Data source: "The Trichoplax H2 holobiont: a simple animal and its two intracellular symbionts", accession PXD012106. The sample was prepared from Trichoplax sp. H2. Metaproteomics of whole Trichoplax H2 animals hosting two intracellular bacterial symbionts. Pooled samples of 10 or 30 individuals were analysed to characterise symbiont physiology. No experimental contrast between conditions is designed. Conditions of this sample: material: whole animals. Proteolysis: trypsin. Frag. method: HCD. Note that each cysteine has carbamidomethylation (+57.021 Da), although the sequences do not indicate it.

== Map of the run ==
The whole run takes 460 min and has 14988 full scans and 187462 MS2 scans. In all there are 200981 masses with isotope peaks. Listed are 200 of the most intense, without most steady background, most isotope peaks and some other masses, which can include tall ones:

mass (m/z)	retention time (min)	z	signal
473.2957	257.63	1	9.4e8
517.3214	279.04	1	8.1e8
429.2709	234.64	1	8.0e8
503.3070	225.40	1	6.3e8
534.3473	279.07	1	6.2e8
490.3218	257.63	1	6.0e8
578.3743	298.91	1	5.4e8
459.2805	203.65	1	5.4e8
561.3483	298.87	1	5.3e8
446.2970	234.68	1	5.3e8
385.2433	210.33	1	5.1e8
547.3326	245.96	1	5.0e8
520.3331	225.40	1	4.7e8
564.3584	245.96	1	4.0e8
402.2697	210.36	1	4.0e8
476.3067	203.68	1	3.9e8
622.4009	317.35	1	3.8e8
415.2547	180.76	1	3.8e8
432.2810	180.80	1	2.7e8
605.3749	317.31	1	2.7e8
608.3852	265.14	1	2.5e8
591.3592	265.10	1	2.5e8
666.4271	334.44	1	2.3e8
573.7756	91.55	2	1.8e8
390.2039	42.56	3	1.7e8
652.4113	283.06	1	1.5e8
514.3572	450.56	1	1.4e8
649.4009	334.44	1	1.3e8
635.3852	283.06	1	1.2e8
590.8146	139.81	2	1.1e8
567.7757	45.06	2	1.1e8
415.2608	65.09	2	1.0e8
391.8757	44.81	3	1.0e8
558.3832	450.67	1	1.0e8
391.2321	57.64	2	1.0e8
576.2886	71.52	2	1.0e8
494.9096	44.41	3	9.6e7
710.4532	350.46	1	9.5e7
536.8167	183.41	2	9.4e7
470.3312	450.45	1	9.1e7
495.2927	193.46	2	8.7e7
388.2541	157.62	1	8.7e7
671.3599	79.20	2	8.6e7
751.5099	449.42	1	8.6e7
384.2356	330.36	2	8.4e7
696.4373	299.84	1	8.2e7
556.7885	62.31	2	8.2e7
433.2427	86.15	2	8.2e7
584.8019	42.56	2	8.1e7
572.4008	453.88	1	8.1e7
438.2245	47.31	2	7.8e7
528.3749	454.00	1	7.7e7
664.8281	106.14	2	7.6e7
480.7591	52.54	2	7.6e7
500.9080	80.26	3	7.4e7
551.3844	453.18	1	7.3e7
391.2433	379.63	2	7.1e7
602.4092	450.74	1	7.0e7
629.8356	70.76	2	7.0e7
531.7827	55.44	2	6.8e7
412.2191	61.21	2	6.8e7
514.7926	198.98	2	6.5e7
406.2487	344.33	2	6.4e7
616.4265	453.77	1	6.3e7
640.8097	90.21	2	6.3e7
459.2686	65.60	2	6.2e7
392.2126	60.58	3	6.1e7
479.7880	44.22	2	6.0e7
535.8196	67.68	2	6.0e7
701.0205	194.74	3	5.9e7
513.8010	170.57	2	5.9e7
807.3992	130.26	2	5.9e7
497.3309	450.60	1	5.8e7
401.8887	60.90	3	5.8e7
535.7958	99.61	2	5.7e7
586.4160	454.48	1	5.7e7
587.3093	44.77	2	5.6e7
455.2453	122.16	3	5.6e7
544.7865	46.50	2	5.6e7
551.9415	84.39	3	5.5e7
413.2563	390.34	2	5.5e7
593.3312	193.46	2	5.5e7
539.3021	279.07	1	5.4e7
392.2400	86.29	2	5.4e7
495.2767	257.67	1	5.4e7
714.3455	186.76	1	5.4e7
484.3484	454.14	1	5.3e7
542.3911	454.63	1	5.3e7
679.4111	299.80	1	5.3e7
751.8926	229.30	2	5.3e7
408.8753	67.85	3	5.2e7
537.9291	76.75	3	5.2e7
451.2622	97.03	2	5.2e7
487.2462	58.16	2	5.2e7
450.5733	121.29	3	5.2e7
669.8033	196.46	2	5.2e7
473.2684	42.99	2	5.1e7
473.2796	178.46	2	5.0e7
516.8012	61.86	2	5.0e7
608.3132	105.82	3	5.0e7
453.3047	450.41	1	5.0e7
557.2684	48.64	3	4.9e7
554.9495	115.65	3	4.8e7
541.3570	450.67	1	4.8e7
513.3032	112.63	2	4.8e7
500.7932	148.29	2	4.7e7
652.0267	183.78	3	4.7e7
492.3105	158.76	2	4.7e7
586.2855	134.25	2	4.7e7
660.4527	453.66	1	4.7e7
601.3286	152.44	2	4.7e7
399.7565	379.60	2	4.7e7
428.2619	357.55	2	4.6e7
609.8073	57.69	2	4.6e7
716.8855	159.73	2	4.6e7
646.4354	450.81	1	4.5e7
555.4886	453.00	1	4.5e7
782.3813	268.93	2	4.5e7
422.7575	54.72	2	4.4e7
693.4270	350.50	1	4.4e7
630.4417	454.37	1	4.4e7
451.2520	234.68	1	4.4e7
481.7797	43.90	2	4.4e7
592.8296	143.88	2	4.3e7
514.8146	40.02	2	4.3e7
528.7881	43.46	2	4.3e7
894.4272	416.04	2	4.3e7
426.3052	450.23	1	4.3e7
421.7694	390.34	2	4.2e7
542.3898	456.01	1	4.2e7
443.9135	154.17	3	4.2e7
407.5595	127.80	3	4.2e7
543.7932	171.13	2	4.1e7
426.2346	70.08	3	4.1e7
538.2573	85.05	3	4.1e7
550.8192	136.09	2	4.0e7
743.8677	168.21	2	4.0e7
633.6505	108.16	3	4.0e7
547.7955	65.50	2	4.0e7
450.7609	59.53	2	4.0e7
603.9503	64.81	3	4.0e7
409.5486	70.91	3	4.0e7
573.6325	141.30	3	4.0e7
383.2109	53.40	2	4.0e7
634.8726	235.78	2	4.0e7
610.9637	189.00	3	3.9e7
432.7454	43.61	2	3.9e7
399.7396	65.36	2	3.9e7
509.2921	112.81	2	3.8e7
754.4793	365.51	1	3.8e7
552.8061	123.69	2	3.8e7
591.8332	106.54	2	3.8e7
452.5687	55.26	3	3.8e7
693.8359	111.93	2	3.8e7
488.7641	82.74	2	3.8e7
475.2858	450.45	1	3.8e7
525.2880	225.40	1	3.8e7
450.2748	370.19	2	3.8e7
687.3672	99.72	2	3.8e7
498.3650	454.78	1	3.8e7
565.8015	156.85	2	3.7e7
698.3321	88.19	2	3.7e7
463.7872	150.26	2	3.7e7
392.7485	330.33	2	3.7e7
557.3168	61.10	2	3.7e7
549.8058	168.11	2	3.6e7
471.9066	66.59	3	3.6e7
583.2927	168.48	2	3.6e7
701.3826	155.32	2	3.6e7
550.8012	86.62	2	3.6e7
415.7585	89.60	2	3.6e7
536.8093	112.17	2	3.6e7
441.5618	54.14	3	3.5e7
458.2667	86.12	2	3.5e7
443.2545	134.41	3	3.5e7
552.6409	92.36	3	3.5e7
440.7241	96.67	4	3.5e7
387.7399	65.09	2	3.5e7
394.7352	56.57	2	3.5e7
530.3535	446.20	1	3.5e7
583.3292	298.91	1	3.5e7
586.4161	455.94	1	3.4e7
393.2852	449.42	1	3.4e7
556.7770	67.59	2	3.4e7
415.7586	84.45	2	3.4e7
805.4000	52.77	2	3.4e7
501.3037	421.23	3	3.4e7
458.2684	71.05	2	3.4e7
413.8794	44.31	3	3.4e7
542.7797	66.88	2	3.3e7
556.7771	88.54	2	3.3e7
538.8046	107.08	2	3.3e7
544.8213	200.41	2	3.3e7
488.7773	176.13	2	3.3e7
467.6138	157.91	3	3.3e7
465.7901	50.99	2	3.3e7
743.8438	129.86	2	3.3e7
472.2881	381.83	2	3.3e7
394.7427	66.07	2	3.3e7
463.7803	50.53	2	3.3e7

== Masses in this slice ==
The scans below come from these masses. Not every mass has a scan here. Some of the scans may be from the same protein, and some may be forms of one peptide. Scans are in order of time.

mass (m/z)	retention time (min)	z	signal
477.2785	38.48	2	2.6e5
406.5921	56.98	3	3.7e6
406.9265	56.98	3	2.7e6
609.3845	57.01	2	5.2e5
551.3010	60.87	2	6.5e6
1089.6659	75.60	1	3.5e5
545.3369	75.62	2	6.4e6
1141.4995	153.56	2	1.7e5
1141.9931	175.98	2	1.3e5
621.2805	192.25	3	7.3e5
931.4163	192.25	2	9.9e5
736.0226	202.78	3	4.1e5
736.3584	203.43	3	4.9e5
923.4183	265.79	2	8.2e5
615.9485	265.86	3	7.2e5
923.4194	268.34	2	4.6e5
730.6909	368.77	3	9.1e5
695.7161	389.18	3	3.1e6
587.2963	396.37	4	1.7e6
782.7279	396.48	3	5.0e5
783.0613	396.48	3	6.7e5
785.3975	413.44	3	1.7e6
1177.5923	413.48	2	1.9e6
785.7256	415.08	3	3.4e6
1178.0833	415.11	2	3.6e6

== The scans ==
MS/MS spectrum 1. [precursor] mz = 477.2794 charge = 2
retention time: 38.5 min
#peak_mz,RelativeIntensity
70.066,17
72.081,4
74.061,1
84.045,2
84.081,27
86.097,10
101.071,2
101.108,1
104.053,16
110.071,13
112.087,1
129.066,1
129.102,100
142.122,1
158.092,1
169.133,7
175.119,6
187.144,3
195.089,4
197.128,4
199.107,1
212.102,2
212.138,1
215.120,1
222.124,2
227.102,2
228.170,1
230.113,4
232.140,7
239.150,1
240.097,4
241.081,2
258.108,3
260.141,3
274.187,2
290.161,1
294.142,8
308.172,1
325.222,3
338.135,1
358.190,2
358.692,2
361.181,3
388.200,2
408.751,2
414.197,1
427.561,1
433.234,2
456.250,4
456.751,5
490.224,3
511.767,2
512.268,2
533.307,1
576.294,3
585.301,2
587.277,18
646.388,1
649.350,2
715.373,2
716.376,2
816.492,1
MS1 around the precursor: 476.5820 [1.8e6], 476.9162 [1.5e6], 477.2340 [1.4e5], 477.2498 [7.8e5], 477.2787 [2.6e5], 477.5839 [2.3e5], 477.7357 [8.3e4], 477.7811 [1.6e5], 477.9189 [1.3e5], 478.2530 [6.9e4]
Interpreted peaks: 74.06 [Imm-T], 84.05 [Imm-E-H2O], 84.08 [Imm-K-NH3], 86.10 [Imm-L/I], 101.11 [Imm-K], 110.07 [Imm-H], 112.09 [Imm-R-NH3], 158.09 [y1-NH3], 175.12 [y1], 195.09 [b2], 290.16 [b3-H2O], 308.17 [b3], 408.75 [y7^2+], 533.31 [y4], 646.39 [y5], 816.49 [y7]
Possible identities: {"HGILKTER": "90%"}
Source protein: Uncharacterized protein (TRIADDRAFT_59086, B3S4H4, Trichoplax adhaerens)

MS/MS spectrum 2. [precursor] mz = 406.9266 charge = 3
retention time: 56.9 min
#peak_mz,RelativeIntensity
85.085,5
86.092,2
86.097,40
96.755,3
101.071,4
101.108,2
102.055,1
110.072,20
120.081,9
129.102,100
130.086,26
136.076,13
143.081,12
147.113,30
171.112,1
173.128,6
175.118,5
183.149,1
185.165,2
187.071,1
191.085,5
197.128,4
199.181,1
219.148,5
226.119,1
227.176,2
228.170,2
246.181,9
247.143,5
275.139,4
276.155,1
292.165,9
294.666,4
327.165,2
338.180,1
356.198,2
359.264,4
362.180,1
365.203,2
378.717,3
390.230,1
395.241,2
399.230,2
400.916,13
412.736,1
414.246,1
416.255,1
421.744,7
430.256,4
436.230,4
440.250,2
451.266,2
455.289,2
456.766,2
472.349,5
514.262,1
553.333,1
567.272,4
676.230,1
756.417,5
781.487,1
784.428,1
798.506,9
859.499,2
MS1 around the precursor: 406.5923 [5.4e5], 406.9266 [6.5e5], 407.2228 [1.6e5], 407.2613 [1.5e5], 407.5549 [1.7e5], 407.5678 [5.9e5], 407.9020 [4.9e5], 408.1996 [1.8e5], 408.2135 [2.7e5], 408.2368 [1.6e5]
Interpreted peaks: 86.10 [Imm-L/I], 101.07 [Imm-Q], 101.11 [a1], 129.10 [y1-H2O], 130.09 [y1-NH3], 136.08 [Imm-Y], 147.11 [y1], 199.18 [internal II-CO], 227.18 [internal II], 228.17 [y2-H2O], 246.18 [y2], 275.14 [b2-NH3], 292.17 [b2], 327.17 [internal PTQ], 359.26 [y3], 365.20 [b6-NH3^2+], 400.92 [p-NH3^3+], 421.74 [b7-NH3^2+], 430.26 [b7^2+], 440.25 [internal PTQI], 455.29 [y8-NH3^2+], 472.35 [y4], 553.33 [internal PTQII], 781.49 [y7-NH3], 798.51 [y7], 859.50 [b7]
Possible identities: {"KYKPTQIIVK selected as M+1": "99%"}
Source protein: Uncharacterized protein (TRIADDRAFT_59086, B3S4H4, Trichoplax adhaerens)

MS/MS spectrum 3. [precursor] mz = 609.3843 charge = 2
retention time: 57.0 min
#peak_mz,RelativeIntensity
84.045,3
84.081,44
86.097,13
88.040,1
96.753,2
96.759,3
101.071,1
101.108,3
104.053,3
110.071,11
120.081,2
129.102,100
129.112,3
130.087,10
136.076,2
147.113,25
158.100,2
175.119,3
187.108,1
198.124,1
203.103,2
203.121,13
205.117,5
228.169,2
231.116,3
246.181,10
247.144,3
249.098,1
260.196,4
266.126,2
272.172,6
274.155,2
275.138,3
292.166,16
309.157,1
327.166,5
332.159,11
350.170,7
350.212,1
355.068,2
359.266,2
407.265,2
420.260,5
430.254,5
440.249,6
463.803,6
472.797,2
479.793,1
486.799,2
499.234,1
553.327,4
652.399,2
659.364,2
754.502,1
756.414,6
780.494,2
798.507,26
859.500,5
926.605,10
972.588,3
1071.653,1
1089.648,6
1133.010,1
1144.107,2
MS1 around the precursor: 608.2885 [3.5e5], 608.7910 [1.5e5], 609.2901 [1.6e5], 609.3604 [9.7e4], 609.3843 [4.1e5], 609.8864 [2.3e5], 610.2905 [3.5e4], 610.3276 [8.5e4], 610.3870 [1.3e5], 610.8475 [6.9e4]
Interpreted peaks: 84.05 [Imm-Q-NH3], 84.08 [Imm-K-NH3], 86.10 [Imm-L/I], 101.07 [Imm-Q], 101.11 [a1], 129.10 [y1-H2O], 130.09 [y1-NH3], 136.08 [Imm-Y], 147.11 [y1], 228.17 [y2-H2O], 246.18 [y2], 274.16 [b2-H2O], 275.14 [b2-NH3], 292.17 [b2], 309.16 [internal PTQ-H2O], 327.17 [internal PTQ], 359.27 [y3], 420.26 [b3], 430.25 [b7^2+], 440.25 [internal PTQI], 463.80 [y8^2+], 486.80 [b8^2+], 652.40 [internal PTQIIV], 780.49 [y7-H2O], 798.51 [y7], 859.50 [b7], 926.61 [y8], 972.59 [b8], 1071.65 [b9]
Possible identities: {"KYKPTQIIVK": "99%"}
Source protein: Uncharacterized protein (TRIADDRAFT_59086, B3S4H4, Trichoplax adhaerens)

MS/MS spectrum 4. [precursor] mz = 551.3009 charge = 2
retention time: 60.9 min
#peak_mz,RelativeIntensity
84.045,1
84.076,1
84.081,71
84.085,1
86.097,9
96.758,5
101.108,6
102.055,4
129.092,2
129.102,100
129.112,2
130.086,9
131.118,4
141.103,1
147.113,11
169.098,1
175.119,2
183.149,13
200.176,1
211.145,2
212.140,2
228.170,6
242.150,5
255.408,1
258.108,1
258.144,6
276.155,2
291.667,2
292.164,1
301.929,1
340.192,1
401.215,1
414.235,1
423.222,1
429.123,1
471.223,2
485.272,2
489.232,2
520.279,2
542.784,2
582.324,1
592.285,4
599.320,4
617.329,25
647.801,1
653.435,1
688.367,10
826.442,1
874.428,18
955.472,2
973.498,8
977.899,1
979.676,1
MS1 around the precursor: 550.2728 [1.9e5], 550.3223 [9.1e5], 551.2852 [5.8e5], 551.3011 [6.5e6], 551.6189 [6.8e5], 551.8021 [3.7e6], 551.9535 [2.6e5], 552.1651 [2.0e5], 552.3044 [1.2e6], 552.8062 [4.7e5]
Interpreted peaks: 84.05 [Imm-E-H2O], 84.08 [Imm-K-NH3], 101.11 [a1], 102.06 [Imm-E], 129.10 [y1-H2O], 130.09 [y1-NH3], 147.11 [y1], 200.18 [a2], 211.15 [b2-NH3], 228.17 [b2], 258.11 [internal GEA], 258.14 [y2-H2O], 276.16 [y2], 291.67 [b6^2+], 340.19 [b7^2+], 414.24 [b4], 423.22 [y3], 471.22 [internal PPFE], 485.27 [b5], 520.28 [y4], 542.78 [p-NH3^2+], 582.32 [b6], 599.32 [y5-H2O], 617.33 [y5], 688.37 [y6], 826.44 [b8], 874.43 [y8], 973.50 [y9]
Possible identities: {"KVGEAPPFEK": "99%"}
Source protein: Uncharacterized protein (TRIADDRAFT_59086, B3S4H4, Trichoplax adhaerens)

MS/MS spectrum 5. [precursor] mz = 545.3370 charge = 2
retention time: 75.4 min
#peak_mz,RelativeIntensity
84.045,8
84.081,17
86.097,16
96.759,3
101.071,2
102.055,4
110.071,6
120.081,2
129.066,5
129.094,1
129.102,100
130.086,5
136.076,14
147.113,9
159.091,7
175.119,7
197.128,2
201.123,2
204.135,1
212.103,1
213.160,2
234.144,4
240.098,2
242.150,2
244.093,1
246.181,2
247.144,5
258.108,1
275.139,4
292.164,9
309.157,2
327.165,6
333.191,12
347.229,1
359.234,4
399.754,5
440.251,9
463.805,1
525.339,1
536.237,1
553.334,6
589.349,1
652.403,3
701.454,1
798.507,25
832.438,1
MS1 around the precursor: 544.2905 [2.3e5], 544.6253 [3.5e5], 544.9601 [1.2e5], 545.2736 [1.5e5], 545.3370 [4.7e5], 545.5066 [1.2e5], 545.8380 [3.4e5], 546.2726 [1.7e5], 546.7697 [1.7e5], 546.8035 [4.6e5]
Against scan 3, this peptide measures about 128.09 Da lighter. The peaks in common include that scan's y1, y2, y7 and y8^2+. Moved by the same mass: that scan's b3 to 292.16 (b2 here).
Interpreted peaks: 84.05 [Imm-Q-NH3], 84.08 [Imm-K-NH3], 86.10 [Imm-L/I], 101.07 [Imm-Q], 129.10 [y1-H2O], 130.09 [y1-NH3], 136.08 [Imm-Y], 147.11 [y1], 246.18 [y2], 275.14 [b2-NH3], 292.16 [b2], 309.16 [internal PTQ-H2O], 327.17 [internal PTQ], 399.75 [y7^2+], 440.25 [internal PTQI], 463.81 [y8^2+], 553.33 [internal PTQII], 652.40 [internal PTQIIV], 701.45 [y6], 798.51 [y7]
Possible identities: {"YKPTQIIVK": "99%"}
Source protein: Uncharacterized protein (TRIADDRAFT_59086, B3S4H4, Trichoplax adhaerens)

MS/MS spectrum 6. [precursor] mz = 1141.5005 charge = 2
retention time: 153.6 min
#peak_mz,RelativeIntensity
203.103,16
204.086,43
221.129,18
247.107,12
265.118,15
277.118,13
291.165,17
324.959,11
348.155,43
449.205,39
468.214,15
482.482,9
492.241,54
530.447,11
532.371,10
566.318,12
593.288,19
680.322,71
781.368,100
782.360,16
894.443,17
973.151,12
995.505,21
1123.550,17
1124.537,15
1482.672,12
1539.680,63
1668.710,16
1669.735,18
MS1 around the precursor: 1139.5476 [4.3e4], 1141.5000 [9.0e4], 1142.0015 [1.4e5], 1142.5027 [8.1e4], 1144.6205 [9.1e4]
Interpreted peaks: 203.10 [b2], 247.11 [internal TY-H2O], 265.12 [internal TY], 277.12 [internal FE], 291.17 [y3], 348.16 [b3-H2O], 449.21 [b4-H2O], 492.24 [y5], 593.29 [y6], 680.32 [y7], 781.37 [y8], 894.44 [y9], 995.51 [y10], 1123.55 [y11], 1482.67 [y14], 1539.68 [y15], 1668.71 [y16]
Possible identities: {"TTYTFEGDDEQTLTSTSNGSK": "99%"}
Source protein: Uncharacterized protein (TRIADDRAFT_59086, B3S4H4, Trichoplax adhaerens)

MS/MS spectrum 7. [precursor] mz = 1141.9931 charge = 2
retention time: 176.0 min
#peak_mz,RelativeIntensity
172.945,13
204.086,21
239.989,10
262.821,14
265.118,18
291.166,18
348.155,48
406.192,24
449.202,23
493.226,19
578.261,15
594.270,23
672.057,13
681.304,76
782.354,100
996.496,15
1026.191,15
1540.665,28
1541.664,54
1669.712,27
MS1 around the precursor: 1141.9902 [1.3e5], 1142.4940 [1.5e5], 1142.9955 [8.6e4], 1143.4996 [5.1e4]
Compared with scan 6, this peptide measures about 0.99 Da heavier. Shared peaks include that scan's y3. Shifted by that mass: that scan's y5 to 493.23, y6 to 594.27, y7 to 681.30, y8 to 782.35, y10 to 996.50.
Interpreted peaks: 265.12 [internal TY], 291.17 [y3], 348.16 [b3-H2O], 406.19 [y4], 449.20 [b4-H2O], 493.23 [y5], 594.27 [y6], 681.30 [y7], 782.35 [y8], 996.50 [y10], 1540.67 [y15], 1669.71 [y16]
Possible identities: {"TTYTFEGDDEQTLTSTSN(+0.98)GSK": "90%"}
Source protein: Uncharacterized protein (TRIADDRAFT_59086, B3S4H4, Trichoplax adhaerens)

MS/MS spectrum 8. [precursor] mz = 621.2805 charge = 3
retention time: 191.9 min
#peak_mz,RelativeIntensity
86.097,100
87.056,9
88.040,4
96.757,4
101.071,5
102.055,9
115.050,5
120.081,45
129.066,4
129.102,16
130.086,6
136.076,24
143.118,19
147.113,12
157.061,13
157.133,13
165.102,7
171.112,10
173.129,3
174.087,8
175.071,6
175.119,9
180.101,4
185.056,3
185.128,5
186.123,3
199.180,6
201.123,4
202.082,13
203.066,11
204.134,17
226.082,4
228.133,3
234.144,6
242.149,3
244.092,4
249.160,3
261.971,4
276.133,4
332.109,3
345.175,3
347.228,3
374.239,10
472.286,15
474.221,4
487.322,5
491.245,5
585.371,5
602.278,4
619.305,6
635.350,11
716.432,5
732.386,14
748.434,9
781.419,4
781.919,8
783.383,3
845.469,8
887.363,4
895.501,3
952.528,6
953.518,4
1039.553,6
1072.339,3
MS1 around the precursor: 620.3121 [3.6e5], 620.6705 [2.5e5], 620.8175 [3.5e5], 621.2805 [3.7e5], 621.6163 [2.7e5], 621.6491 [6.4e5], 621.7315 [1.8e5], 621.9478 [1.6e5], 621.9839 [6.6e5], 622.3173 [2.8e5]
Interpreted peaks: 86.10 [Imm-L/I], 87.06 [Imm-N], 88.04 [Imm-D], 101.07 [Imm-Q], 102.06 [Imm-E], 120.08 [Imm-F], 129.10 [y1-H2O], 130.09 [y1-NH3], 136.08 [Imm-Y], 143.12 [internal IG-CO], 147.11 [y1], 171.11 [internal IG], 175.07 [a2], 185.06 [b2-H2O], 186.12 [y2-H2O], 203.07 [b2], 204.13 [y2], 226.08 [internal EN-H2O], 228.13 [internal GIG], 242.15 [internal QI], 244.09 [internal EN], 332.11 [b3], 374.24 [y4], 487.32 [y5], 716.43 [y7]
Possible identities: {"SDENFENYM(+15.99)TQIGIGK": "90%"}
Source protein: Uncharacterized protein (TRIADDRAFT_59086, B3S4H4, Trichoplax adhaerens)
Probable second peptide in the scan: NSSGFLYPLSR (2+), giving 175.12 [y1], 202.08 [b2], 472.29 [y4], 635.35 [y5], 748.43 [y6], 895.50 [y7], 952.53 [y8], 1039.55 [y9]

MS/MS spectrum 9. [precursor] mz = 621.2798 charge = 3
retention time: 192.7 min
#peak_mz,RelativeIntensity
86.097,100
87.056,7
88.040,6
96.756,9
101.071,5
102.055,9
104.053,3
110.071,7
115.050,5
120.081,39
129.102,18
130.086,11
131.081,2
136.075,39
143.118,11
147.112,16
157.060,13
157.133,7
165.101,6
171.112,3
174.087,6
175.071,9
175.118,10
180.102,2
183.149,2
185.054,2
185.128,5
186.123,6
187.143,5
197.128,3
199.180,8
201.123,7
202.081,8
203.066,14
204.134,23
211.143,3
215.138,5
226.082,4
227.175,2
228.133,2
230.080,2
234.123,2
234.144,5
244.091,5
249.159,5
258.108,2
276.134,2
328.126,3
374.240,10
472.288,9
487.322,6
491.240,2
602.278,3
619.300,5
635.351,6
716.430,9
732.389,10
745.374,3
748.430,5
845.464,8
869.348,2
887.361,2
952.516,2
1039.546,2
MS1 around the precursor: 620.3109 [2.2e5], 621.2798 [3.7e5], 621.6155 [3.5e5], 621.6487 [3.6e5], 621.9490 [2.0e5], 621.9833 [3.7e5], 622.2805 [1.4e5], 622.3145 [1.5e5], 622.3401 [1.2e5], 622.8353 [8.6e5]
Same precursor as scan 8. Recurring here: scan 8's b2, y1, y2, y4, y5 and y7.
Interpreted peaks: 86.10 [Imm-L/I], 87.06 [Imm-N], 88.04 [Imm-D], 101.07 [Imm-Q], 102.06 [Imm-E], 104.05 [Imm-M], 120.08 [Imm-F], 129.10 [y1-H2O], 130.09 [y1-NH3], 136.08 [Imm-Y], 143.12 [internal IG-CO], 147.11 [y1], 171.11 [internal IG], 175.07 [a2], 185.05 [b2-H2O], 186.12 [y2-H2O], 203.07 [b2], 204.13 [y2], 226.08 [internal EN-H2O], 228.13 [internal GIG], 244.09 [internal EN], 374.24 [y4], 487.32 [y5], 716.43 [y7]
Possible identities: {"SDENFENYM(+15.99)TQIGIGK": "90%"}
Source protein: Uncharacterized protein (TRIADDRAFT_59086, B3S4H4, Trichoplax adhaerens)

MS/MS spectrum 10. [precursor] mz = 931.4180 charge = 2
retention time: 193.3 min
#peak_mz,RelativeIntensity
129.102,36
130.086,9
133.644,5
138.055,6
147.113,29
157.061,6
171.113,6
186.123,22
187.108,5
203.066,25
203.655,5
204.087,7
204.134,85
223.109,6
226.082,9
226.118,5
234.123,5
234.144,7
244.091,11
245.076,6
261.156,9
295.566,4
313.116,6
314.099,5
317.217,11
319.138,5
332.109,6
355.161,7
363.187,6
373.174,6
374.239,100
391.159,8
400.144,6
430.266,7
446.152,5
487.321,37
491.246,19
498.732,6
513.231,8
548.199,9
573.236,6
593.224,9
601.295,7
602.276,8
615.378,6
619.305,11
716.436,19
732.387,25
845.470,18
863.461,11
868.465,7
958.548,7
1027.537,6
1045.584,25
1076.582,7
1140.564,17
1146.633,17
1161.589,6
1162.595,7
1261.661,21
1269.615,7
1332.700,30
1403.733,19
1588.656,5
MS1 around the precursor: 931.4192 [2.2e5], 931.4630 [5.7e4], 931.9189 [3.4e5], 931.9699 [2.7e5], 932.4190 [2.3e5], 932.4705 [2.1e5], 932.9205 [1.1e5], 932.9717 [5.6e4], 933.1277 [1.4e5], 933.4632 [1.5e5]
The same neutral mass as scan 8, in a different charge state. Recurring here: that scan's b2, b3, y1, y2, y4, y5 and y7.
Interpreted peaks: 129.10 [y1-H2O], 130.09 [y1-NH3], 147.11 [y1], 171.11 [internal IG], 186.12 [y2-H2O], 187.11 [y2-NH3], 203.07 [b2], 204.13 [y2], 226.08 [internal EN-H2O], 244.09 [internal EN], 245.08 [internal DE], 314.10 [b3-H2O], 317.22 [y3], 332.11 [b3], 374.24 [y4], 391.16 [internal ENF], 446.15 [b4], 487.32 [y5], 593.22 [b5], 615.38 [y6], 716.44 [y7], 845.47 [y8-H2O], 863.46 [y8], 1140.56 [y10], 1269.62 [y11]
Possible identities: {"SDENFENYM(+15.99)TQIGIGK": "99%"}
Source protein: Uncharacterized protein (TRIADDRAFT_59086, B3S4H4, Trichoplax adhaerens)

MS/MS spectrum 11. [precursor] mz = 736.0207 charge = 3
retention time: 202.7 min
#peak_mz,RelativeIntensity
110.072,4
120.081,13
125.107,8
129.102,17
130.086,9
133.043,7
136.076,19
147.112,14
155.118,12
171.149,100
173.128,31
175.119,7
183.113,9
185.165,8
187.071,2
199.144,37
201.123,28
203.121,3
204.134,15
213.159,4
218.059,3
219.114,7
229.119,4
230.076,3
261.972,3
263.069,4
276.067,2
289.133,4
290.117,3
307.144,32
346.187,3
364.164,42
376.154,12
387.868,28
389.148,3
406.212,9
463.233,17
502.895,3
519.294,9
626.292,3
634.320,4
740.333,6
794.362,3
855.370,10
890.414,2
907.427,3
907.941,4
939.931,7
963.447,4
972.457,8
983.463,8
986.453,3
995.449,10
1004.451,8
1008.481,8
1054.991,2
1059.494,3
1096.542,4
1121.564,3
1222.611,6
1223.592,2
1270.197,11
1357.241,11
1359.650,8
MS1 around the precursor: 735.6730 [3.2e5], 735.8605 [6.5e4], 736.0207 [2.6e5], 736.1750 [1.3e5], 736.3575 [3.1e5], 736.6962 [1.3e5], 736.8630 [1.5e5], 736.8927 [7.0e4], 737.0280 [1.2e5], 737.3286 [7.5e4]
Interpreted peaks: 110.07 [Imm-H], 129.10 [y1-H2O], 130.09 [y1-NH3], 133.04 [Imm-C(cam)], 147.11 [y1], 171.15 [a2], 185.17 [internal IV-CO], 187.07 [internal EG], 199.14 [b2], 201.12 [internal VE-CO], 213.16 [internal IV], 229.12 [internal VE], 289.13 [y2-H2O], 290.12 [y2-NH3], 307.14 [y2], 376.15 [internal EM(+15.99)V], 389.15 [internal ICD], 406.21 [y3], 519.29 [y4], 634.32 [y5], 794.36 [y6], 890.41 [y7-NH3], 907.43 [y7], 907.94 [y16-CH4SO^2+], 939.93 [y16^2+], 972.46 [y17-CH4SO^2+], 995.45 [y17-H2O^2+], 1004.45 [y17^2+], 1008.48 [y8], 1121.56 [y9], 1222.61 [y10], 1359.65 [y11]
Possible identities: {"VVEGSEM(+15.99)VHTLTICDIVCK": "99%"}
Source protein: Uncharacterized protein (TRIADDRAFT_59086, B3S4H4, Trichoplax adhaerens)

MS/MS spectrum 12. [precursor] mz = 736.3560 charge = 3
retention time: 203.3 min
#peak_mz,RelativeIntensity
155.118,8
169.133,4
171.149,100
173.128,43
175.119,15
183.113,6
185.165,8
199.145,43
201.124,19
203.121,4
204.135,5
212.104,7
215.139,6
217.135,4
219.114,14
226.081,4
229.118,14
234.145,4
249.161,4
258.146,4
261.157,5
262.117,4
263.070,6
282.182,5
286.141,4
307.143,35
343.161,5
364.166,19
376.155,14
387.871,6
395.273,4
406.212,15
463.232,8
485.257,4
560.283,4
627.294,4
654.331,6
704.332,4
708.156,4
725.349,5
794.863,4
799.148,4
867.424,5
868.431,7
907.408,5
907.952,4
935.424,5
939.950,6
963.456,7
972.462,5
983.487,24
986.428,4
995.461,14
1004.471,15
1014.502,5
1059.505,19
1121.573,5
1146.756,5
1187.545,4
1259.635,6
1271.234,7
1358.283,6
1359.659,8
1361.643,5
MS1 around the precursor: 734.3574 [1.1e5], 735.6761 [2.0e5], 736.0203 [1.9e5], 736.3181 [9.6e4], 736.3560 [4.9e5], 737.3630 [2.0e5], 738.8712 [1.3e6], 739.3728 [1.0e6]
Interpreted peaks: 171.15 [a2], 199.15 [b2], 286.14 [internal VEG], 307.14 [y2], 376.16 [internal EM(+15.99)V], 406.21 [y3], 939.95 [y16^2+], 972.46 [y17-CH4SO^2+], 995.46 [y17-H2O^2+], 1004.47 [y17^2+], 1121.57 [y9], 1359.66 [y11]
Possible identities: {"VVEGSEM(+15.99)VHTLTICDIVCK selected as M+1": "60%", "another sequence or form": "40%"}
Source protein: Uncharacterized protein (TRIADDRAFT_59086, B3S4H4, Trichoplax adhaerens), if the peptide is right

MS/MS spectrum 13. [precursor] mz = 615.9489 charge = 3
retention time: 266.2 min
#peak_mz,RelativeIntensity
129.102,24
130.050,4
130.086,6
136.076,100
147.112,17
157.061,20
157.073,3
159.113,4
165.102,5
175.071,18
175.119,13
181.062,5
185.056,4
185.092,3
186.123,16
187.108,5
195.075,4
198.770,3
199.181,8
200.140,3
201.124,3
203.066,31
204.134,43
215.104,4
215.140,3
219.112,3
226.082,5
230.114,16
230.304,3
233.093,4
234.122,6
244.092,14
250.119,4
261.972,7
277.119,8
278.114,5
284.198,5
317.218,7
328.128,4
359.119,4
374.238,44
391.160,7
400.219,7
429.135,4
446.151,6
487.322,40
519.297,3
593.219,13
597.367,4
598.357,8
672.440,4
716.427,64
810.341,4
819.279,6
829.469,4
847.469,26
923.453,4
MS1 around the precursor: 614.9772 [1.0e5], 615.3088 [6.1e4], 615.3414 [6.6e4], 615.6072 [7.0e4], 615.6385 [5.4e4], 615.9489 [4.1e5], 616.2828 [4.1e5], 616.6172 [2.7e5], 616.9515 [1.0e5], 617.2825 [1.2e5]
Relative to scan 9, the neutral mass is about 15.99 Da lighter. Shared peaks include scan 9's b2, y1, y2, y4, y5 and y7.
Interpreted peaks: 129.10 [y1-H2O], 130.09 [y1-NH3], 136.08 [Imm-Y], 147.11 [y1], 159.11 [y3^2+], 175.07 [a2], 185.06 [b2-H2O], 186.12 [y2-H2O], 187.11 [y2-NH3], 203.07 [b2], 204.13 [y2], 226.08 [internal EN-H2O], 230.11 [internal TQ], 233.09 [internal MT], 244.09 [internal EN], 250.12 [internal NY-CO], 277.12 [internal FE], 278.11 [internal NY], 284.20 [internal IGI], 317.22 [y3], 359.12 [internal DEN], 374.24 [y4], 391.16 [internal ENF], 400.22 [internal TQIG], 446.15 [b4], 487.32 [y5], 593.22 [b5], 598.36 [y6-NH3], 716.43 [y7], 819.28 [b7-NH3], 847.47 [y8]
Possible identities: {"SDENFENYMTQIGIGK": "99%"}
Source protein: Uncharacterized protein (TRIADDRAFT_59086, B3S4H4, Trichoplax adhaerens)

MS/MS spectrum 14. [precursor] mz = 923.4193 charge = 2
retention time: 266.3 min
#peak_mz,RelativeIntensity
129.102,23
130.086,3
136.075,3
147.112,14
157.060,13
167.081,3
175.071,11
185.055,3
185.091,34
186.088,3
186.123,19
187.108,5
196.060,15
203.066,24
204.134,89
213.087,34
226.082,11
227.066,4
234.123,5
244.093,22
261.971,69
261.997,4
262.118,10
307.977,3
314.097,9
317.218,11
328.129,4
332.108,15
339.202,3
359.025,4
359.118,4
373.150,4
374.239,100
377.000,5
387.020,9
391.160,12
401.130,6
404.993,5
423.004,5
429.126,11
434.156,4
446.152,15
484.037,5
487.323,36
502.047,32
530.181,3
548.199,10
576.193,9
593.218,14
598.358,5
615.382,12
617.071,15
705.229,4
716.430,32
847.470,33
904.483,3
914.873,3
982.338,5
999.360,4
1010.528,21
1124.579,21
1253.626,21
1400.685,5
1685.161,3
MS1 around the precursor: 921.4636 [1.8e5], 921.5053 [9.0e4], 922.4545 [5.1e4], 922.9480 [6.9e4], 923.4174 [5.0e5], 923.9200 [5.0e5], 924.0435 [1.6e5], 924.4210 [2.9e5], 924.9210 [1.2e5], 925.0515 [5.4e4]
The same neutral mass as scan 13, in a different charge state and at about the same time. The peaks in common include scan 13's b5, y1, y2, y3, y4, y5, y7 and y8.
Interpreted peaks: 129.10 [y1-H2O], 130.09 [y1-NH3], 136.08 [Imm-Y], 147.11 [y1], 175.07 [a2], 185.06 [b2-H2O], 186.12 [y2-H2O], 187.11 [y2-NH3], 203.07 [b2], 204.13 [y2], 226.08 [internal EN-H2O], 234.12 [internal NF-CO], 244.09 [internal EN], 262.12 [internal NF], 314.10 [b3-H2O], 317.22 [y3], 332.11 [b3], 359.12 [internal DEN], 373.15 [internal ENF-H2O], 374.24 [y4], 391.16 [internal ENF], 429.13 [b4-NH3], 446.15 [b4], 487.32 [y5], 576.19 [b5-NH3], 593.22 [b5], 598.36 [y6-NH3], 615.38 [y6], 705.23 [b6-NH3], 716.43 [y7], 847.47 [y8], 982.34 [b8-NH3], 999.36 [b8], 1010.53 [y9], 1124.58 [y10], 1253.63 [y11], 1400.69 [y12]
Possible identities: {"SDENFENYMTQIGIGK": "99%"}
Source protein: Uncharacterized protein (TRIADDRAFT_59086, B3S4H4, Trichoplax adhaerens)

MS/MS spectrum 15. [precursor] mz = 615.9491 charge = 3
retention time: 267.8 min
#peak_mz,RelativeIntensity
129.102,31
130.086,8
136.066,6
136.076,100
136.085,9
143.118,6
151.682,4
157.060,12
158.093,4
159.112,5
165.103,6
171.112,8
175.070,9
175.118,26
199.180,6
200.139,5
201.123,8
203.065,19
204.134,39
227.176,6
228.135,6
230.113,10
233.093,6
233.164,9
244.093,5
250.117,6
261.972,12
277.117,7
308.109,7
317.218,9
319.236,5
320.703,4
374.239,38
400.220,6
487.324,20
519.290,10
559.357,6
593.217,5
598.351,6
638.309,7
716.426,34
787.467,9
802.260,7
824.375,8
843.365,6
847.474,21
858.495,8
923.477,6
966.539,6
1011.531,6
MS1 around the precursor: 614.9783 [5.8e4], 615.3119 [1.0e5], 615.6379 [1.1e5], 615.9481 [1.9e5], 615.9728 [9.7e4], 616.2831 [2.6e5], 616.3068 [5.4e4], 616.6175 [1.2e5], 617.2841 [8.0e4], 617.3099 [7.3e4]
Same precursor as scan 13, but 2 min later. The peaks in common include that scan's b5, y2, y3, y3^2+, y4, y5, y7 and y8.
Interpreted peaks: 129.10 [y1-H2O], 130.09 [y1-NH3], 136.08 [Imm-Y], 143.12 [internal IG-CO], 159.11 [y3^2+], 171.11 [internal IG], 175.07 [a2], 203.07 [b2], 204.13 [y2], 228.14 [internal GIG], 230.11 [internal TQ], 233.09 [internal MT], 244.09 [internal EN], 277.12 [internal FE], 317.22 [y3], 374.24 [y4], 400.22 [internal TQIG], 487.32 [y5], 593.22 [b5], 598.35 [y6-NH3], 716.43 [y7], 847.47 [y8]
Possible identities: {"SDENFENYMTQIGIGK": "99%"}
Source protein: Uncharacterized protein (TRIADDRAFT_59086, B3S4H4, Trichoplax adhaerens)

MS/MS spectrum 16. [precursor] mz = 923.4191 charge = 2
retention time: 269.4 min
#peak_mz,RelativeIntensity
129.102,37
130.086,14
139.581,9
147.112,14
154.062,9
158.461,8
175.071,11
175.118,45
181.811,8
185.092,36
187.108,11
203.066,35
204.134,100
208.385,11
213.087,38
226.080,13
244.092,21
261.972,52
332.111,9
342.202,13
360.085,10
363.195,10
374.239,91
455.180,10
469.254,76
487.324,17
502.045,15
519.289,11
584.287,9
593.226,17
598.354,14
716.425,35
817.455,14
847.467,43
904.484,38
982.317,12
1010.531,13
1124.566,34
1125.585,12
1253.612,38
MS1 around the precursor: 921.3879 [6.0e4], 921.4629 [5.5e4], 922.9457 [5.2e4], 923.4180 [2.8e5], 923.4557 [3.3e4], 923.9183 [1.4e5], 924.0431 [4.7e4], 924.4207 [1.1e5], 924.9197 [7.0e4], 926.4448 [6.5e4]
The same precursor as scan 14, but 3 min later. Recurring here: that scan's y2, y4, y5, y7, y8, y9, y10 and y11.
Interpreted peaks: 129.10 [y1-H2O], 130.09 [y1-NH3], 147.11 [y1], 175.07 [a2], 187.11 [y2-NH3], 203.07 [b2], 204.13 [y2], 226.08 [internal EN-H2O], 244.09 [internal EN], 332.11 [b3], 374.24 [y4], 487.32 [y5], 593.23 [b5], 598.35 [y6-NH3], 716.43 [y7], 847.47 [y8], 1010.53 [y9], 1124.57 [y10], 1253.61 [y11]
Possible identities: {"SDENFENYMTQIGIGK": "99%"}
Source protein: Uncharacterized protein (TRIADDRAFT_59086, B3S4H4, Trichoplax adhaerens)
Probable second peptide in the scan: M(+15.99)TFGQNFVSGGLAGVTSR (2+), giving 175.12 [y1], 363.20 [y3], 519.29 [y5], 817.46 [y9], 904.48 [y10]

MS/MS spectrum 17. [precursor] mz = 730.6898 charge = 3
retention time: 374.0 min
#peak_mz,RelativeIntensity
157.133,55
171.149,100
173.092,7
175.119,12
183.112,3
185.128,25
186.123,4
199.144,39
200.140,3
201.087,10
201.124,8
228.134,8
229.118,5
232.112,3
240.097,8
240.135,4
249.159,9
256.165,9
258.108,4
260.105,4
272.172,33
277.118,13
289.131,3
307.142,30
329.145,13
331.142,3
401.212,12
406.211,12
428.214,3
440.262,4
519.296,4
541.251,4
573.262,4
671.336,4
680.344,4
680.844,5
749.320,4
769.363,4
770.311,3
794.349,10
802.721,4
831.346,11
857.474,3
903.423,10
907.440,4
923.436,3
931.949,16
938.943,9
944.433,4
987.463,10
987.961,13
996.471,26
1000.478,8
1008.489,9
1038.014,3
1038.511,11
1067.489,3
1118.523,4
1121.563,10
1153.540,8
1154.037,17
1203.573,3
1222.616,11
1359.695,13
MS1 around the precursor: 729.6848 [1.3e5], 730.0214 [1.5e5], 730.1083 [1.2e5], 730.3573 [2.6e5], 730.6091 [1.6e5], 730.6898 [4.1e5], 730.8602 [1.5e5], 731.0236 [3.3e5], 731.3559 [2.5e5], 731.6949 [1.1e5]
Against scan 11, this peptide measures about 15.99 Da lighter. Shared peaks include scan 11's y2, y3, y4, y6, y7, y8, y9 and y10. Shifted by that mass, divided by the ion's charge: scan 11's y16^2+ to 931.95, y17^2+ to 996.47.
Interpreted peaks: 171.15 [a2], 199.14 [b2], 201.12 [internal VE-CO], 229.12 [internal VE], 232.11 [internal VC-CO], 260.11 [internal VC], 289.13 [y2-H2O], 307.14 [y2], 406.21 [y3], 519.30 [y4], 671.34 [y11-H2O^2+], 680.34 [y11^2+], 680.84 [y11^2+ isotope], 794.35 [y6], 903.42 [y15^2+], 907.44 [y7], 923.44 [y16-NH3^2+], 931.95 [y16^2+], 987.46 [y17-H2O^2+], 987.96 [y17-NH3^2+], 996.47 [y17^2+], 1008.49 [y8], 1121.56 [y9], 1222.62 [y10], 1359.70 [y11]
Possible identities: {"VVEGSEMVHTLTICDIVCK": "99%"}
Source protein: Uncharacterized protein (TRIADDRAFT_59086, B3S4H4, Trichoplax adhaerens)

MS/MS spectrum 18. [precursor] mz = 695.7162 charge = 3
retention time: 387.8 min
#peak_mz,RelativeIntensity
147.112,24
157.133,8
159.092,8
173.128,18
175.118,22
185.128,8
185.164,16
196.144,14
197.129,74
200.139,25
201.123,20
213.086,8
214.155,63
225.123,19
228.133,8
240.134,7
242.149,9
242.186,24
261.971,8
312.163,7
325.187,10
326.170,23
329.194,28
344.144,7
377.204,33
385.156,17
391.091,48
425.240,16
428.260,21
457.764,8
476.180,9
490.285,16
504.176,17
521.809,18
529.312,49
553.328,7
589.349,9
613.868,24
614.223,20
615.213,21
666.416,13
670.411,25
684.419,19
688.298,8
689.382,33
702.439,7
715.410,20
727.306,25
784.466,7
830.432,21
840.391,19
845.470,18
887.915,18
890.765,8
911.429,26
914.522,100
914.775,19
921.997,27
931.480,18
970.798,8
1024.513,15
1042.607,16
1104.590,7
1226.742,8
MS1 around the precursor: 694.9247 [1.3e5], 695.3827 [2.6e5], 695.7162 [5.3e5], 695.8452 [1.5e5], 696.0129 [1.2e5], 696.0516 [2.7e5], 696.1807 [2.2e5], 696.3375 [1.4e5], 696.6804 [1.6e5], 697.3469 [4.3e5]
Interpreted peaks: no assignments
Possible identities: none found

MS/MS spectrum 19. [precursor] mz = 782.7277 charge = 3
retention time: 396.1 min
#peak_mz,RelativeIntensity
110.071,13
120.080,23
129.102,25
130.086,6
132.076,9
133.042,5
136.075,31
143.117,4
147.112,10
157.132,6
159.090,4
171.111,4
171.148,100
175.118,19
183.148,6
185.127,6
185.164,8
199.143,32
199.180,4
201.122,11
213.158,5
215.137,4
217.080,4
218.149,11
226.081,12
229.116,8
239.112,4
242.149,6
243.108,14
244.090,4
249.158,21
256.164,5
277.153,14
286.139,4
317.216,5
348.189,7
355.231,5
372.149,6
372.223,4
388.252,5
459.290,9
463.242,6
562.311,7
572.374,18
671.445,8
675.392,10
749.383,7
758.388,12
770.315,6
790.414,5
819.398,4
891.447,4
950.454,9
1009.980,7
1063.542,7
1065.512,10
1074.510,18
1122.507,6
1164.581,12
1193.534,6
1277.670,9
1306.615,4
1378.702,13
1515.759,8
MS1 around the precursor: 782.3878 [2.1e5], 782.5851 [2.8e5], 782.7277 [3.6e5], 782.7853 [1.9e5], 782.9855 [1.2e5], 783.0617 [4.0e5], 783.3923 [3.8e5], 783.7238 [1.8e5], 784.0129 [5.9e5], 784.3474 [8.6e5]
Compared with scan 17, this peptide measures about 156.11 Da heavier. Recurring here: that scan's b2. Shifted by that mass: that scan's y3 to 562.31 (y4 here), y6 to 950.45 (y7 here), y7 to 1063.54 (y8 here), y8 to 1164.58 (y9 here), y9 to 1277.67 (y10 here).
Interpreted peaks: 110.07 [Imm-H], 133.04 [Imm-C(cam)], 171.15 [a2], 175.12 [y1], 185.16 [internal IV-CO], 199.14 [b2], 201.12 [internal VE-CO], 213.16 [internal IV], 215.14 [internal TL], 217.08 [internal SE], 229.12 [internal VE], 239.11 [internal HT], 286.14 [internal VEG], 463.24 [y3], 562.31 [y4], 675.39 [y5], 749.38 [y12-H2O^2+], 758.39 [y12^2+], 790.41 [y6], 950.45 [y7], 1009.98 [y17^2+], 1063.54 [y8], 1065.51 [y18-H2O^2+], 1074.51 [y18^2+], 1164.58 [y9], 1277.67 [y10], 1378.70 [y11], 1515.76 [y12]
Possible identities: {"VVEGSEMVHTLTICDIVCKR": "99%"}
Source protein: Uncharacterized protein (TRIADDRAFT_59086, B3S4H4, Trichoplax adhaerens)

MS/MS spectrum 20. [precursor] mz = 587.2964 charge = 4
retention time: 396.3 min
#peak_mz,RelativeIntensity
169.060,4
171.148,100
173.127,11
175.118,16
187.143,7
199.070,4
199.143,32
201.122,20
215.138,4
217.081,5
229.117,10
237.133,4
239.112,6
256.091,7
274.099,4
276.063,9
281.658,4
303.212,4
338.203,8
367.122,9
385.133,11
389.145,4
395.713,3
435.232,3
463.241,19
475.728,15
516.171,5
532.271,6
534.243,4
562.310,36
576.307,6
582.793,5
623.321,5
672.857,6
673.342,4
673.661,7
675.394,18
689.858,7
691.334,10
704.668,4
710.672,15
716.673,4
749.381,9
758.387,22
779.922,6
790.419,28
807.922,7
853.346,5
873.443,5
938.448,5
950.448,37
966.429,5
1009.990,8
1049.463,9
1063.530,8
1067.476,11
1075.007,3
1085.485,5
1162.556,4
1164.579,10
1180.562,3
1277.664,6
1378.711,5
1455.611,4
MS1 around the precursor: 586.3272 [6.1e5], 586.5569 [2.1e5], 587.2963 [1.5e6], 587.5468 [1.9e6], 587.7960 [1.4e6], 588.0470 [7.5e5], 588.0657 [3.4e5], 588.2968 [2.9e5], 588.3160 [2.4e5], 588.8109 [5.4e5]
The same neutral mass as scan 19, at another charge and at about the same time. Recurring here: scan 19's y6, y7, y8, y9, y10, y11, y12^2+ and y17^2+.
Interpreted peaks: 171.15 [a2], 175.12 [y1], 187.14 [internal TL-CO], 199.07 [internal SE-H2O], 199.14 [b2], 201.12 [internal VE-CO], 215.14 [internal TL], 217.08 [internal SE], 229.12 [internal VE], 237.13 [internal VH], 239.11 [internal HT], 276.06 [internal CD], 281.66 [y4^2+], 303.21 [y2], 338.20 [y5^2+], 389.15 [internal ICD], 395.71 [y6^2+], 463.24 [y3], 475.73 [y7^2+], 532.27 [y8^2+], 562.31 [y4], 582.79 [y9^2+], 673.66 [y17^3+], 675.39 [y5], 689.86 [y11^2+], 716.67 [y18^3+], 749.38 [y12-H2O^2+], 758.39 [y12^2+], 790.42 [y6], 807.92 [y13^2+], 873.44 [y14^2+], 950.45 [y7], 1009.99 [y17^2+], 1063.53 [y8], 1164.58 [y9], 1277.66 [y10], 1378.71 [y11]
Possible identities: {"VVEGSEMVHTLTICDIVCKR": "99%"}
Source protein: Uncharacterized protein (TRIADDRAFT_59086, B3S4H4, Trichoplax adhaerens)

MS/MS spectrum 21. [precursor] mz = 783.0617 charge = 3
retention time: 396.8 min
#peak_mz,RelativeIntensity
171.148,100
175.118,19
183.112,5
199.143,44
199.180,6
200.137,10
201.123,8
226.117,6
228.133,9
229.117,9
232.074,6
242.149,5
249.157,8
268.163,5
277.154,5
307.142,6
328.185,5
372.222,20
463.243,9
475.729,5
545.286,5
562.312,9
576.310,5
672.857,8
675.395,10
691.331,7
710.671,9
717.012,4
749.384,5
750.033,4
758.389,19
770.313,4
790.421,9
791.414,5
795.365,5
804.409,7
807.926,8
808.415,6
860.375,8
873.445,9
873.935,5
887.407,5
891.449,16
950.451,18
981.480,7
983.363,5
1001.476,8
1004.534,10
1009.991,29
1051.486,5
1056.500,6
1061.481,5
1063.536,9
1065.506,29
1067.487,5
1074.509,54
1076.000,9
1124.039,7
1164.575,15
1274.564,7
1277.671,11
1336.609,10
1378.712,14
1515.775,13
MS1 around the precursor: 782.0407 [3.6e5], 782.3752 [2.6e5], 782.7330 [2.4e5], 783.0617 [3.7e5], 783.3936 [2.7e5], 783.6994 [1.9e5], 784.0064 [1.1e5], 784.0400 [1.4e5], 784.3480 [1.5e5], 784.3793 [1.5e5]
Interpreted peaks: 171.15 [a2], 175.12 [y1], 199.14 [b2], 201.12 [internal VE-CO], 229.12 [internal VE], 328.19 [b3], 463.24 [y3], 475.73 [y7^2+], 545.29 [y4-NH3], 562.31 [y4], 675.40 [y5], 749.38 [y12-H2O^2+], 758.39 [y12^2+], 790.42 [y6], 807.93 [y13^2+], 873.45 [y14^2+], 950.45 [y7], 981.48 [y16^2+], 1001.48 [y17-NH3^2+], 1009.99 [y17^2+], 1051.49 [b10-H2O], 1063.54 [y8], 1065.51 [y18-H2O^2+], 1074.51 [y18^2+], 1124.04 [y19^2+], 1164.58 [y9], 1277.67 [y10], 1378.71 [y11], 1515.78 [y12]
Possible identities: {"VVEGSEMVHTLTICDIVCKR selected as M+1": "99%"}
Source protein: Uncharacterized protein (TRIADDRAFT_59086, B3S4H4, Trichoplax adhaerens)

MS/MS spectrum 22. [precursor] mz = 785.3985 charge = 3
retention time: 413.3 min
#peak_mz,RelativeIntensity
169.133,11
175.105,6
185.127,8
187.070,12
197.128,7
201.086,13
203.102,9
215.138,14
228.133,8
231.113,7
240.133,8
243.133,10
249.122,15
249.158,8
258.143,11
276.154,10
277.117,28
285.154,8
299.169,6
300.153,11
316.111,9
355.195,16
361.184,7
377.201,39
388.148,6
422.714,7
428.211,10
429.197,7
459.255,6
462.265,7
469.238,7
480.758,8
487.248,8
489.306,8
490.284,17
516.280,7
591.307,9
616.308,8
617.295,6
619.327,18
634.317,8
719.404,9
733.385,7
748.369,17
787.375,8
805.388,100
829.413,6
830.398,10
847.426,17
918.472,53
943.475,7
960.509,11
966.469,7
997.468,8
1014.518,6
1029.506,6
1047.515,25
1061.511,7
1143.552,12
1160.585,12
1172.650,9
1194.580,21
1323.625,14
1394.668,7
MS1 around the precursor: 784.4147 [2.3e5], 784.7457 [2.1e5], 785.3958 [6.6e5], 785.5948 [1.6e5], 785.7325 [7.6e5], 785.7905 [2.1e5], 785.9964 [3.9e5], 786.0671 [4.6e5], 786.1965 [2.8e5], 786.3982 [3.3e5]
Interpreted peaks: 175.11 [a2], 185.13 [internal LA], 187.07 [internal GE], 197.13 [internal LT-H2O], 201.09 [internal AE], 203.10 [b2], 215.14 [internal LT], 228.13 [internal NL], 243.13 [internal EL], 249.12 [internal EF-CO], 258.14 [y2-H2O], 276.15 [y2], 277.12 [internal EF], 285.15 [internal NGL], 299.17 [internal NLA], 300.15 [internal ELG], 316.11 [internal GEE], 361.18 [internal FVN], 377.20 [y3], 428.21 [internal NLAE], 429.20 [internal ELGE], 459.26 [a5], 469.24 [b5-H2O], 487.25 [b5], 490.28 [y4], 616.31 [b6-H2O], 617.30 [b6-NH3], 619.33 [y5], 634.32 [b6], 733.39 [b7], 748.37 [y6], 787.38 [y7-H2O], 805.39 [y7], 829.41 [b8-H2O], 830.40 [b8-NH3], 847.43 [b8], 918.47 [y8], 943.48 [b9-NH3], 960.51 [b9], 1014.52 [b10-NH3], 1029.51 [y9-H2O], 1047.52 [y9], 1143.55 [b11-NH3], 1160.59 [b11], 1194.58 [y10], 1323.63 [y11], 1394.67 [y12]
Possible identities: {"TTNGLFVNLAEFELGEELTEK": "99%"}
Source protein: Uncharacterized protein (TRIADDRAFT_59086, B3S4H4, Trichoplax adhaerens)

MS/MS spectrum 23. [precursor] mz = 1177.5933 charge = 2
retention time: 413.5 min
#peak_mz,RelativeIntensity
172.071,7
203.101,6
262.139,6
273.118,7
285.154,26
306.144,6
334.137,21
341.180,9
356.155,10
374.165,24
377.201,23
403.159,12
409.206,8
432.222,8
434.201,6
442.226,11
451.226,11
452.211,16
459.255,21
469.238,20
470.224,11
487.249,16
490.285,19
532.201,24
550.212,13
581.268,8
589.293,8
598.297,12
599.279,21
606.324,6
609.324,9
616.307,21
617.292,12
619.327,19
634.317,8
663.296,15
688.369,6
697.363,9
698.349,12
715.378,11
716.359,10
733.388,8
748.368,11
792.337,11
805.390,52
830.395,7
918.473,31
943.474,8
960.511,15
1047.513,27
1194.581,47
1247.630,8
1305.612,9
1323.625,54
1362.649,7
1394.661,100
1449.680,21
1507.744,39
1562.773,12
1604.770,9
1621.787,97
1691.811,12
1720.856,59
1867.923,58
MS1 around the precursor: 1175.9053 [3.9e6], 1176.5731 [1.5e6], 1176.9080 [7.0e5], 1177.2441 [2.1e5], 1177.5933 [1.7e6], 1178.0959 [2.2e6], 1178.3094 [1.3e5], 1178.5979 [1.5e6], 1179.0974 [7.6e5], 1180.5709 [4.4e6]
Same neutral mass as scan 22, at another charge and at about the same time. Shared peaks include scan 22's y5, y6, y7, y8, y9, y10, y11 and y12.
Interpreted peaks: 172.07 [internal NG], 203.10 [b2], 273.12 [internal TNG], 285.15 [internal NGL], 356.16 [b4-H2O], 374.17 [b4], 377.20 [y3], 432.22 [internal NGLF], 459.26 [a5], 469.24 [b5-H2O], 470.22 [b5-NH3], 487.25 [b5], 490.29 [y4], 606.32 [a6], 616.31 [b6-H2O], 617.29 [b6-NH3], 619.33 [y5], 634.32 [b6], 715.38 [b7-H2O], 716.36 [b7-NH3], 733.39 [b7], 748.37 [y6], 805.39 [y7], 830.40 [b8-NH3], 918.47 [y8], 943.47 [b9-NH3], 960.51 [b9], 1047.51 [y9], 1194.58 [y10], 1305.61 [y11-H2O], 1323.63 [y11], 1394.66 [y12], 1507.74 [y13], 1604.77 [y14-NH3], 1621.79 [y14], 1720.86 [y15], 1867.92 [y16]
Possible identities: {"TTNGLFVNLAEFELGEELTEK": "99%"}
Source protein: Uncharacterized protein (TRIADDRAFT_59086, B3S4H4, Trichoplax adhaerens)

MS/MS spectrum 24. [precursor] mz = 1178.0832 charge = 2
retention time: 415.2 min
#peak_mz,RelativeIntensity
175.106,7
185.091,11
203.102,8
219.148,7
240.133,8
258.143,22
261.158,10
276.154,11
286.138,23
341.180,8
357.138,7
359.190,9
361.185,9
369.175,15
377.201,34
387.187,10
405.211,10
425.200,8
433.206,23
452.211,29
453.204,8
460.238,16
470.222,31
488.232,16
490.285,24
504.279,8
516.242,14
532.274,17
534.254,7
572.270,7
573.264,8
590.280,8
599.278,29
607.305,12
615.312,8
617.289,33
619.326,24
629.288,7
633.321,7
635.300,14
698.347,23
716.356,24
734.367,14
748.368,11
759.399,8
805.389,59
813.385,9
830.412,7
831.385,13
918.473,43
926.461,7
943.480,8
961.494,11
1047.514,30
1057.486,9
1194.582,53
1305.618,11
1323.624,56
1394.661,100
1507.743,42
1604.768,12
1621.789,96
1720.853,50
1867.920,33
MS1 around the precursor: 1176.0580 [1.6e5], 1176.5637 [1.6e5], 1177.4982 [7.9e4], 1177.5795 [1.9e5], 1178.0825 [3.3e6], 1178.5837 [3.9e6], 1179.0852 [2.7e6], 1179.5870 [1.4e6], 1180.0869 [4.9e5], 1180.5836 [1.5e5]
Against scan 22, this peptide measures about 0.98 Da heavier. The peaks in common include that scan's y5, y6, y7, y8, y9, y10, y11 and y12. Moved by the same mass: scan 22's b5 to 488.23, b6 to 635.30, b7 to 734.37, b9 to 961.49.
Interpreted peaks: 175.11 [a2], 185.09 [b2-H2O], 203.10 [b2], 258.14 [y2-H2O], 261.16 [internal LF], 276.15 [y2], 286.14 [internal N(+0.98)GL], 357.14 [b4-H2O], 359.19 [y3-H2O], 361.19 [internal FVN], 377.20 [y3], 387.19 [internal TN(+0.98)GL], 433.21 [internal N(+0.98)GLF], 460.24 [a5], 470.22 [b5-H2O], 488.23 [b5], 490.29 [y4], 607.31 [a6], 617.29 [b6-H2O], 619.33 [y5], 635.30 [b6], 716.36 [b7-H2O], 734.37 [b7], 748.37 [y6], 805.39 [y7], 831.39 [b8-NH3], 918.47 [y8], 943.48 [b9-H2O], 961.49 [b9], 1047.51 [y9], 1194.58 [y10], 1305.62 [y11-H2O], 1323.62 [y11], 1394.66 [y12], 1507.74 [y13], 1604.77 [y14-NH3], 1621.79 [y14], 1720.85 [y15], 1867.92 [y16]
Possible identities: {"TTN(+0.98)GLFVNLAEFELGEELTEK": "98%"}
Source protein: Uncharacterized protein (TRIADDRAFT_59086, B3S4H4, Trichoplax adhaerens)

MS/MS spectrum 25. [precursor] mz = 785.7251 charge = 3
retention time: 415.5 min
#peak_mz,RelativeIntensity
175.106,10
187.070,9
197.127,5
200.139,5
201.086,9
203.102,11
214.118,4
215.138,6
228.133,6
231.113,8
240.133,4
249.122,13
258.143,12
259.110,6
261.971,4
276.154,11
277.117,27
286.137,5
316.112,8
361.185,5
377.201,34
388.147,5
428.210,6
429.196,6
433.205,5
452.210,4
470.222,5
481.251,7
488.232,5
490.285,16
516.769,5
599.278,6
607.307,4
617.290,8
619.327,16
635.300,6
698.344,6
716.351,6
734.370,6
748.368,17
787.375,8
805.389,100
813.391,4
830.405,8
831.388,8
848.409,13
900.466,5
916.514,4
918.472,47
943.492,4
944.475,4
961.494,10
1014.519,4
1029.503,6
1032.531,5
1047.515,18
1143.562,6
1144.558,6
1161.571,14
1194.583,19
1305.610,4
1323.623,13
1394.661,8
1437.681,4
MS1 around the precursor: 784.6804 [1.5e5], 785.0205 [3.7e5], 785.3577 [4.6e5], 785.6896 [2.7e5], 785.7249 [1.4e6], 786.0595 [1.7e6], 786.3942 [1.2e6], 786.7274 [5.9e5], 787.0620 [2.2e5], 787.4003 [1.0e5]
Same neutral mass as scan 24, at another charge and at about the same time. The peaks in common include scan 24's y5, y6, y7, y8, y9, y10, y11 and y12.
Interpreted peaks: 175.11 [a2], 187.07 [internal GE], 197.13 [internal LT-H2O], 200.14 [internal NL-CO], 201.09 [internal AE], 203.10 [b2], 214.12 [internal VN], 215.14 [internal LT], 228.13 [internal NL], 249.12 [internal EF-CO], 258.14 [y2-H2O], 276.15 [y2], 277.12 [internal EF], 286.14 [internal N(+0.98)GL], 316.11 [internal GEE], 361.19 [internal FVN], 377.20 [y3], 428.21 [internal NLAE], 429.20 [internal ELGE], 433.21 [internal N(+0.98)GLF], 470.22 [b5-H2O], 488.23 [b5], 490.29 [y4], 607.31 [a6], 617.29 [b6-H2O], 619.33 [y5], 635.30 [b6], 716.35 [b7-H2O], 734.37 [b7], 748.37 [y6], 787.38 [y7-H2O], 805.39 [y7], 830.41 [b8-H2O], 831.39 [b8-NH3], 848.41 [b8], 900.47 [y8-H2O], 918.47 [y8], 944.48 [b9-NH3], 961.49 [b9], 1014.52 [b10-H2O], 1029.50 [y9-H2O], 1032.53 [b10], 1047.52 [y9], 1143.56 [b11-H2O], 1144.56 [b11-H2O isotope], 1161.57 [b11], 1194.58 [y10], 1305.61 [y11-H2O], 1323.62 [y11], 1394.66 [y12], 1437.68 [b13]
Possible identities: {"TTN(+0.98)GLFVNLAEFELGEELTEK": "95%"}
Source protein: Uncharacterized protein (TRIADDRAFT_59086, B3S4H4, Trichoplax adhaerens)

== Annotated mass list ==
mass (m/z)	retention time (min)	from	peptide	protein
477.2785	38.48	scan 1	HGILKTER	Uncharacterized protein (B3S4H4)
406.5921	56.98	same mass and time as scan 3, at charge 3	KYKPTQIIVK	Uncharacterized protein (B3S4H4)
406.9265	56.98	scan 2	KYKPTQIIVK selected as M+1	Uncharacterized protein (B3S4H4)
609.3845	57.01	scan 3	KYKPTQIIVK	Uncharacterized protein (B3S4H4)
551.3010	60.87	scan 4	KVGEAPPFEK	Uncharacterized protein (B3S4H4)
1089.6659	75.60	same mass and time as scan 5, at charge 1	YKPTQIIVK	Uncharacterized protein (B3S4H4)
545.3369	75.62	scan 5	YKPTQIIVK	Uncharacterized protein (B3S4H4)
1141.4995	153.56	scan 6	TTYTFEGDDEQTLTSTSNGSK	Uncharacterized protein (B3S4H4)
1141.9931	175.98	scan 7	TTYTFEGDDEQTLTSTSN(+0.98)GSK	Uncharacterized protein (B3S4H4)
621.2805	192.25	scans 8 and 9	SDENFENYM(+15.99)TQIGIGK	Uncharacterized protein (B3S4H4)
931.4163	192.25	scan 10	SDENFENYM(+15.99)TQIGIGK	Uncharacterized protein (B3S4H4)
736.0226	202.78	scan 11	VVEGSEM(+15.99)VHTLTICDIVCK	Uncharacterized protein (B3S4H4)
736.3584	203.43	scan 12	VVEGSEM(+15.99)VHTLTICDIVCK selected as M+1 (uncertain)	Uncharacterized protein (B3S4H4), if the peptide is right
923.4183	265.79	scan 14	SDENFENYMTQIGIGK	Uncharacterized protein (B3S4H4)
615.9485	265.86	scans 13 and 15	SDENFENYMTQIGIGK	Uncharacterized protein (B3S4H4)
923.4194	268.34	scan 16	SDENFENYMTQIGIGK	Uncharacterized protein (B3S4H4)
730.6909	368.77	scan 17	VVEGSEMVHTLTICDIVCK	Uncharacterized protein (B3S4H4)
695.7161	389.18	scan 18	not assigned	-
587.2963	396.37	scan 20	VVEGSEMVHTLTICDIVCKR	Uncharacterized protein (B3S4H4)
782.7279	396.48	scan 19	VVEGSEMVHTLTICDIVCKR	Uncharacterized protein (B3S4H4)
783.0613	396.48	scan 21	VVEGSEMVHTLTICDIVCKR selected as M+1	Uncharacterized protein (B3S4H4)
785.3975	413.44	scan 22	TTNGLFVNLAEFELGEELTEK	Uncharacterized protein (B3S4H4)
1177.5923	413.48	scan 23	TTNGLFVNLAEFELGEELTEK	Uncharacterized protein (B3S4H4)
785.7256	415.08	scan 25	TTN(+0.98)GLFVNLAEFELGEELTEK	Uncharacterized protein (B3S4H4)
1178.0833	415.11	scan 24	TTN(+0.98)GLFVNLAEFELGEELTEK	Uncharacterized protein (B3S4H4)

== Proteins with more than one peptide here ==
- Scans 1, 2, 3, 4, 5, 6, 7, 8, 9, 10, 11, 13, 14, 15, 16, 17, 19, 20, 21, 22, 23, 24 and 25: 9 peptides of Uncharacterized protein (TRIADDRAFT_59086, B3S4H4, Trichoplax adhaerens). These scans cover residues 15-30, 38-47, 56-76, 85-133 and 137-146 of its 173 residues. Scan 12 may belong here too.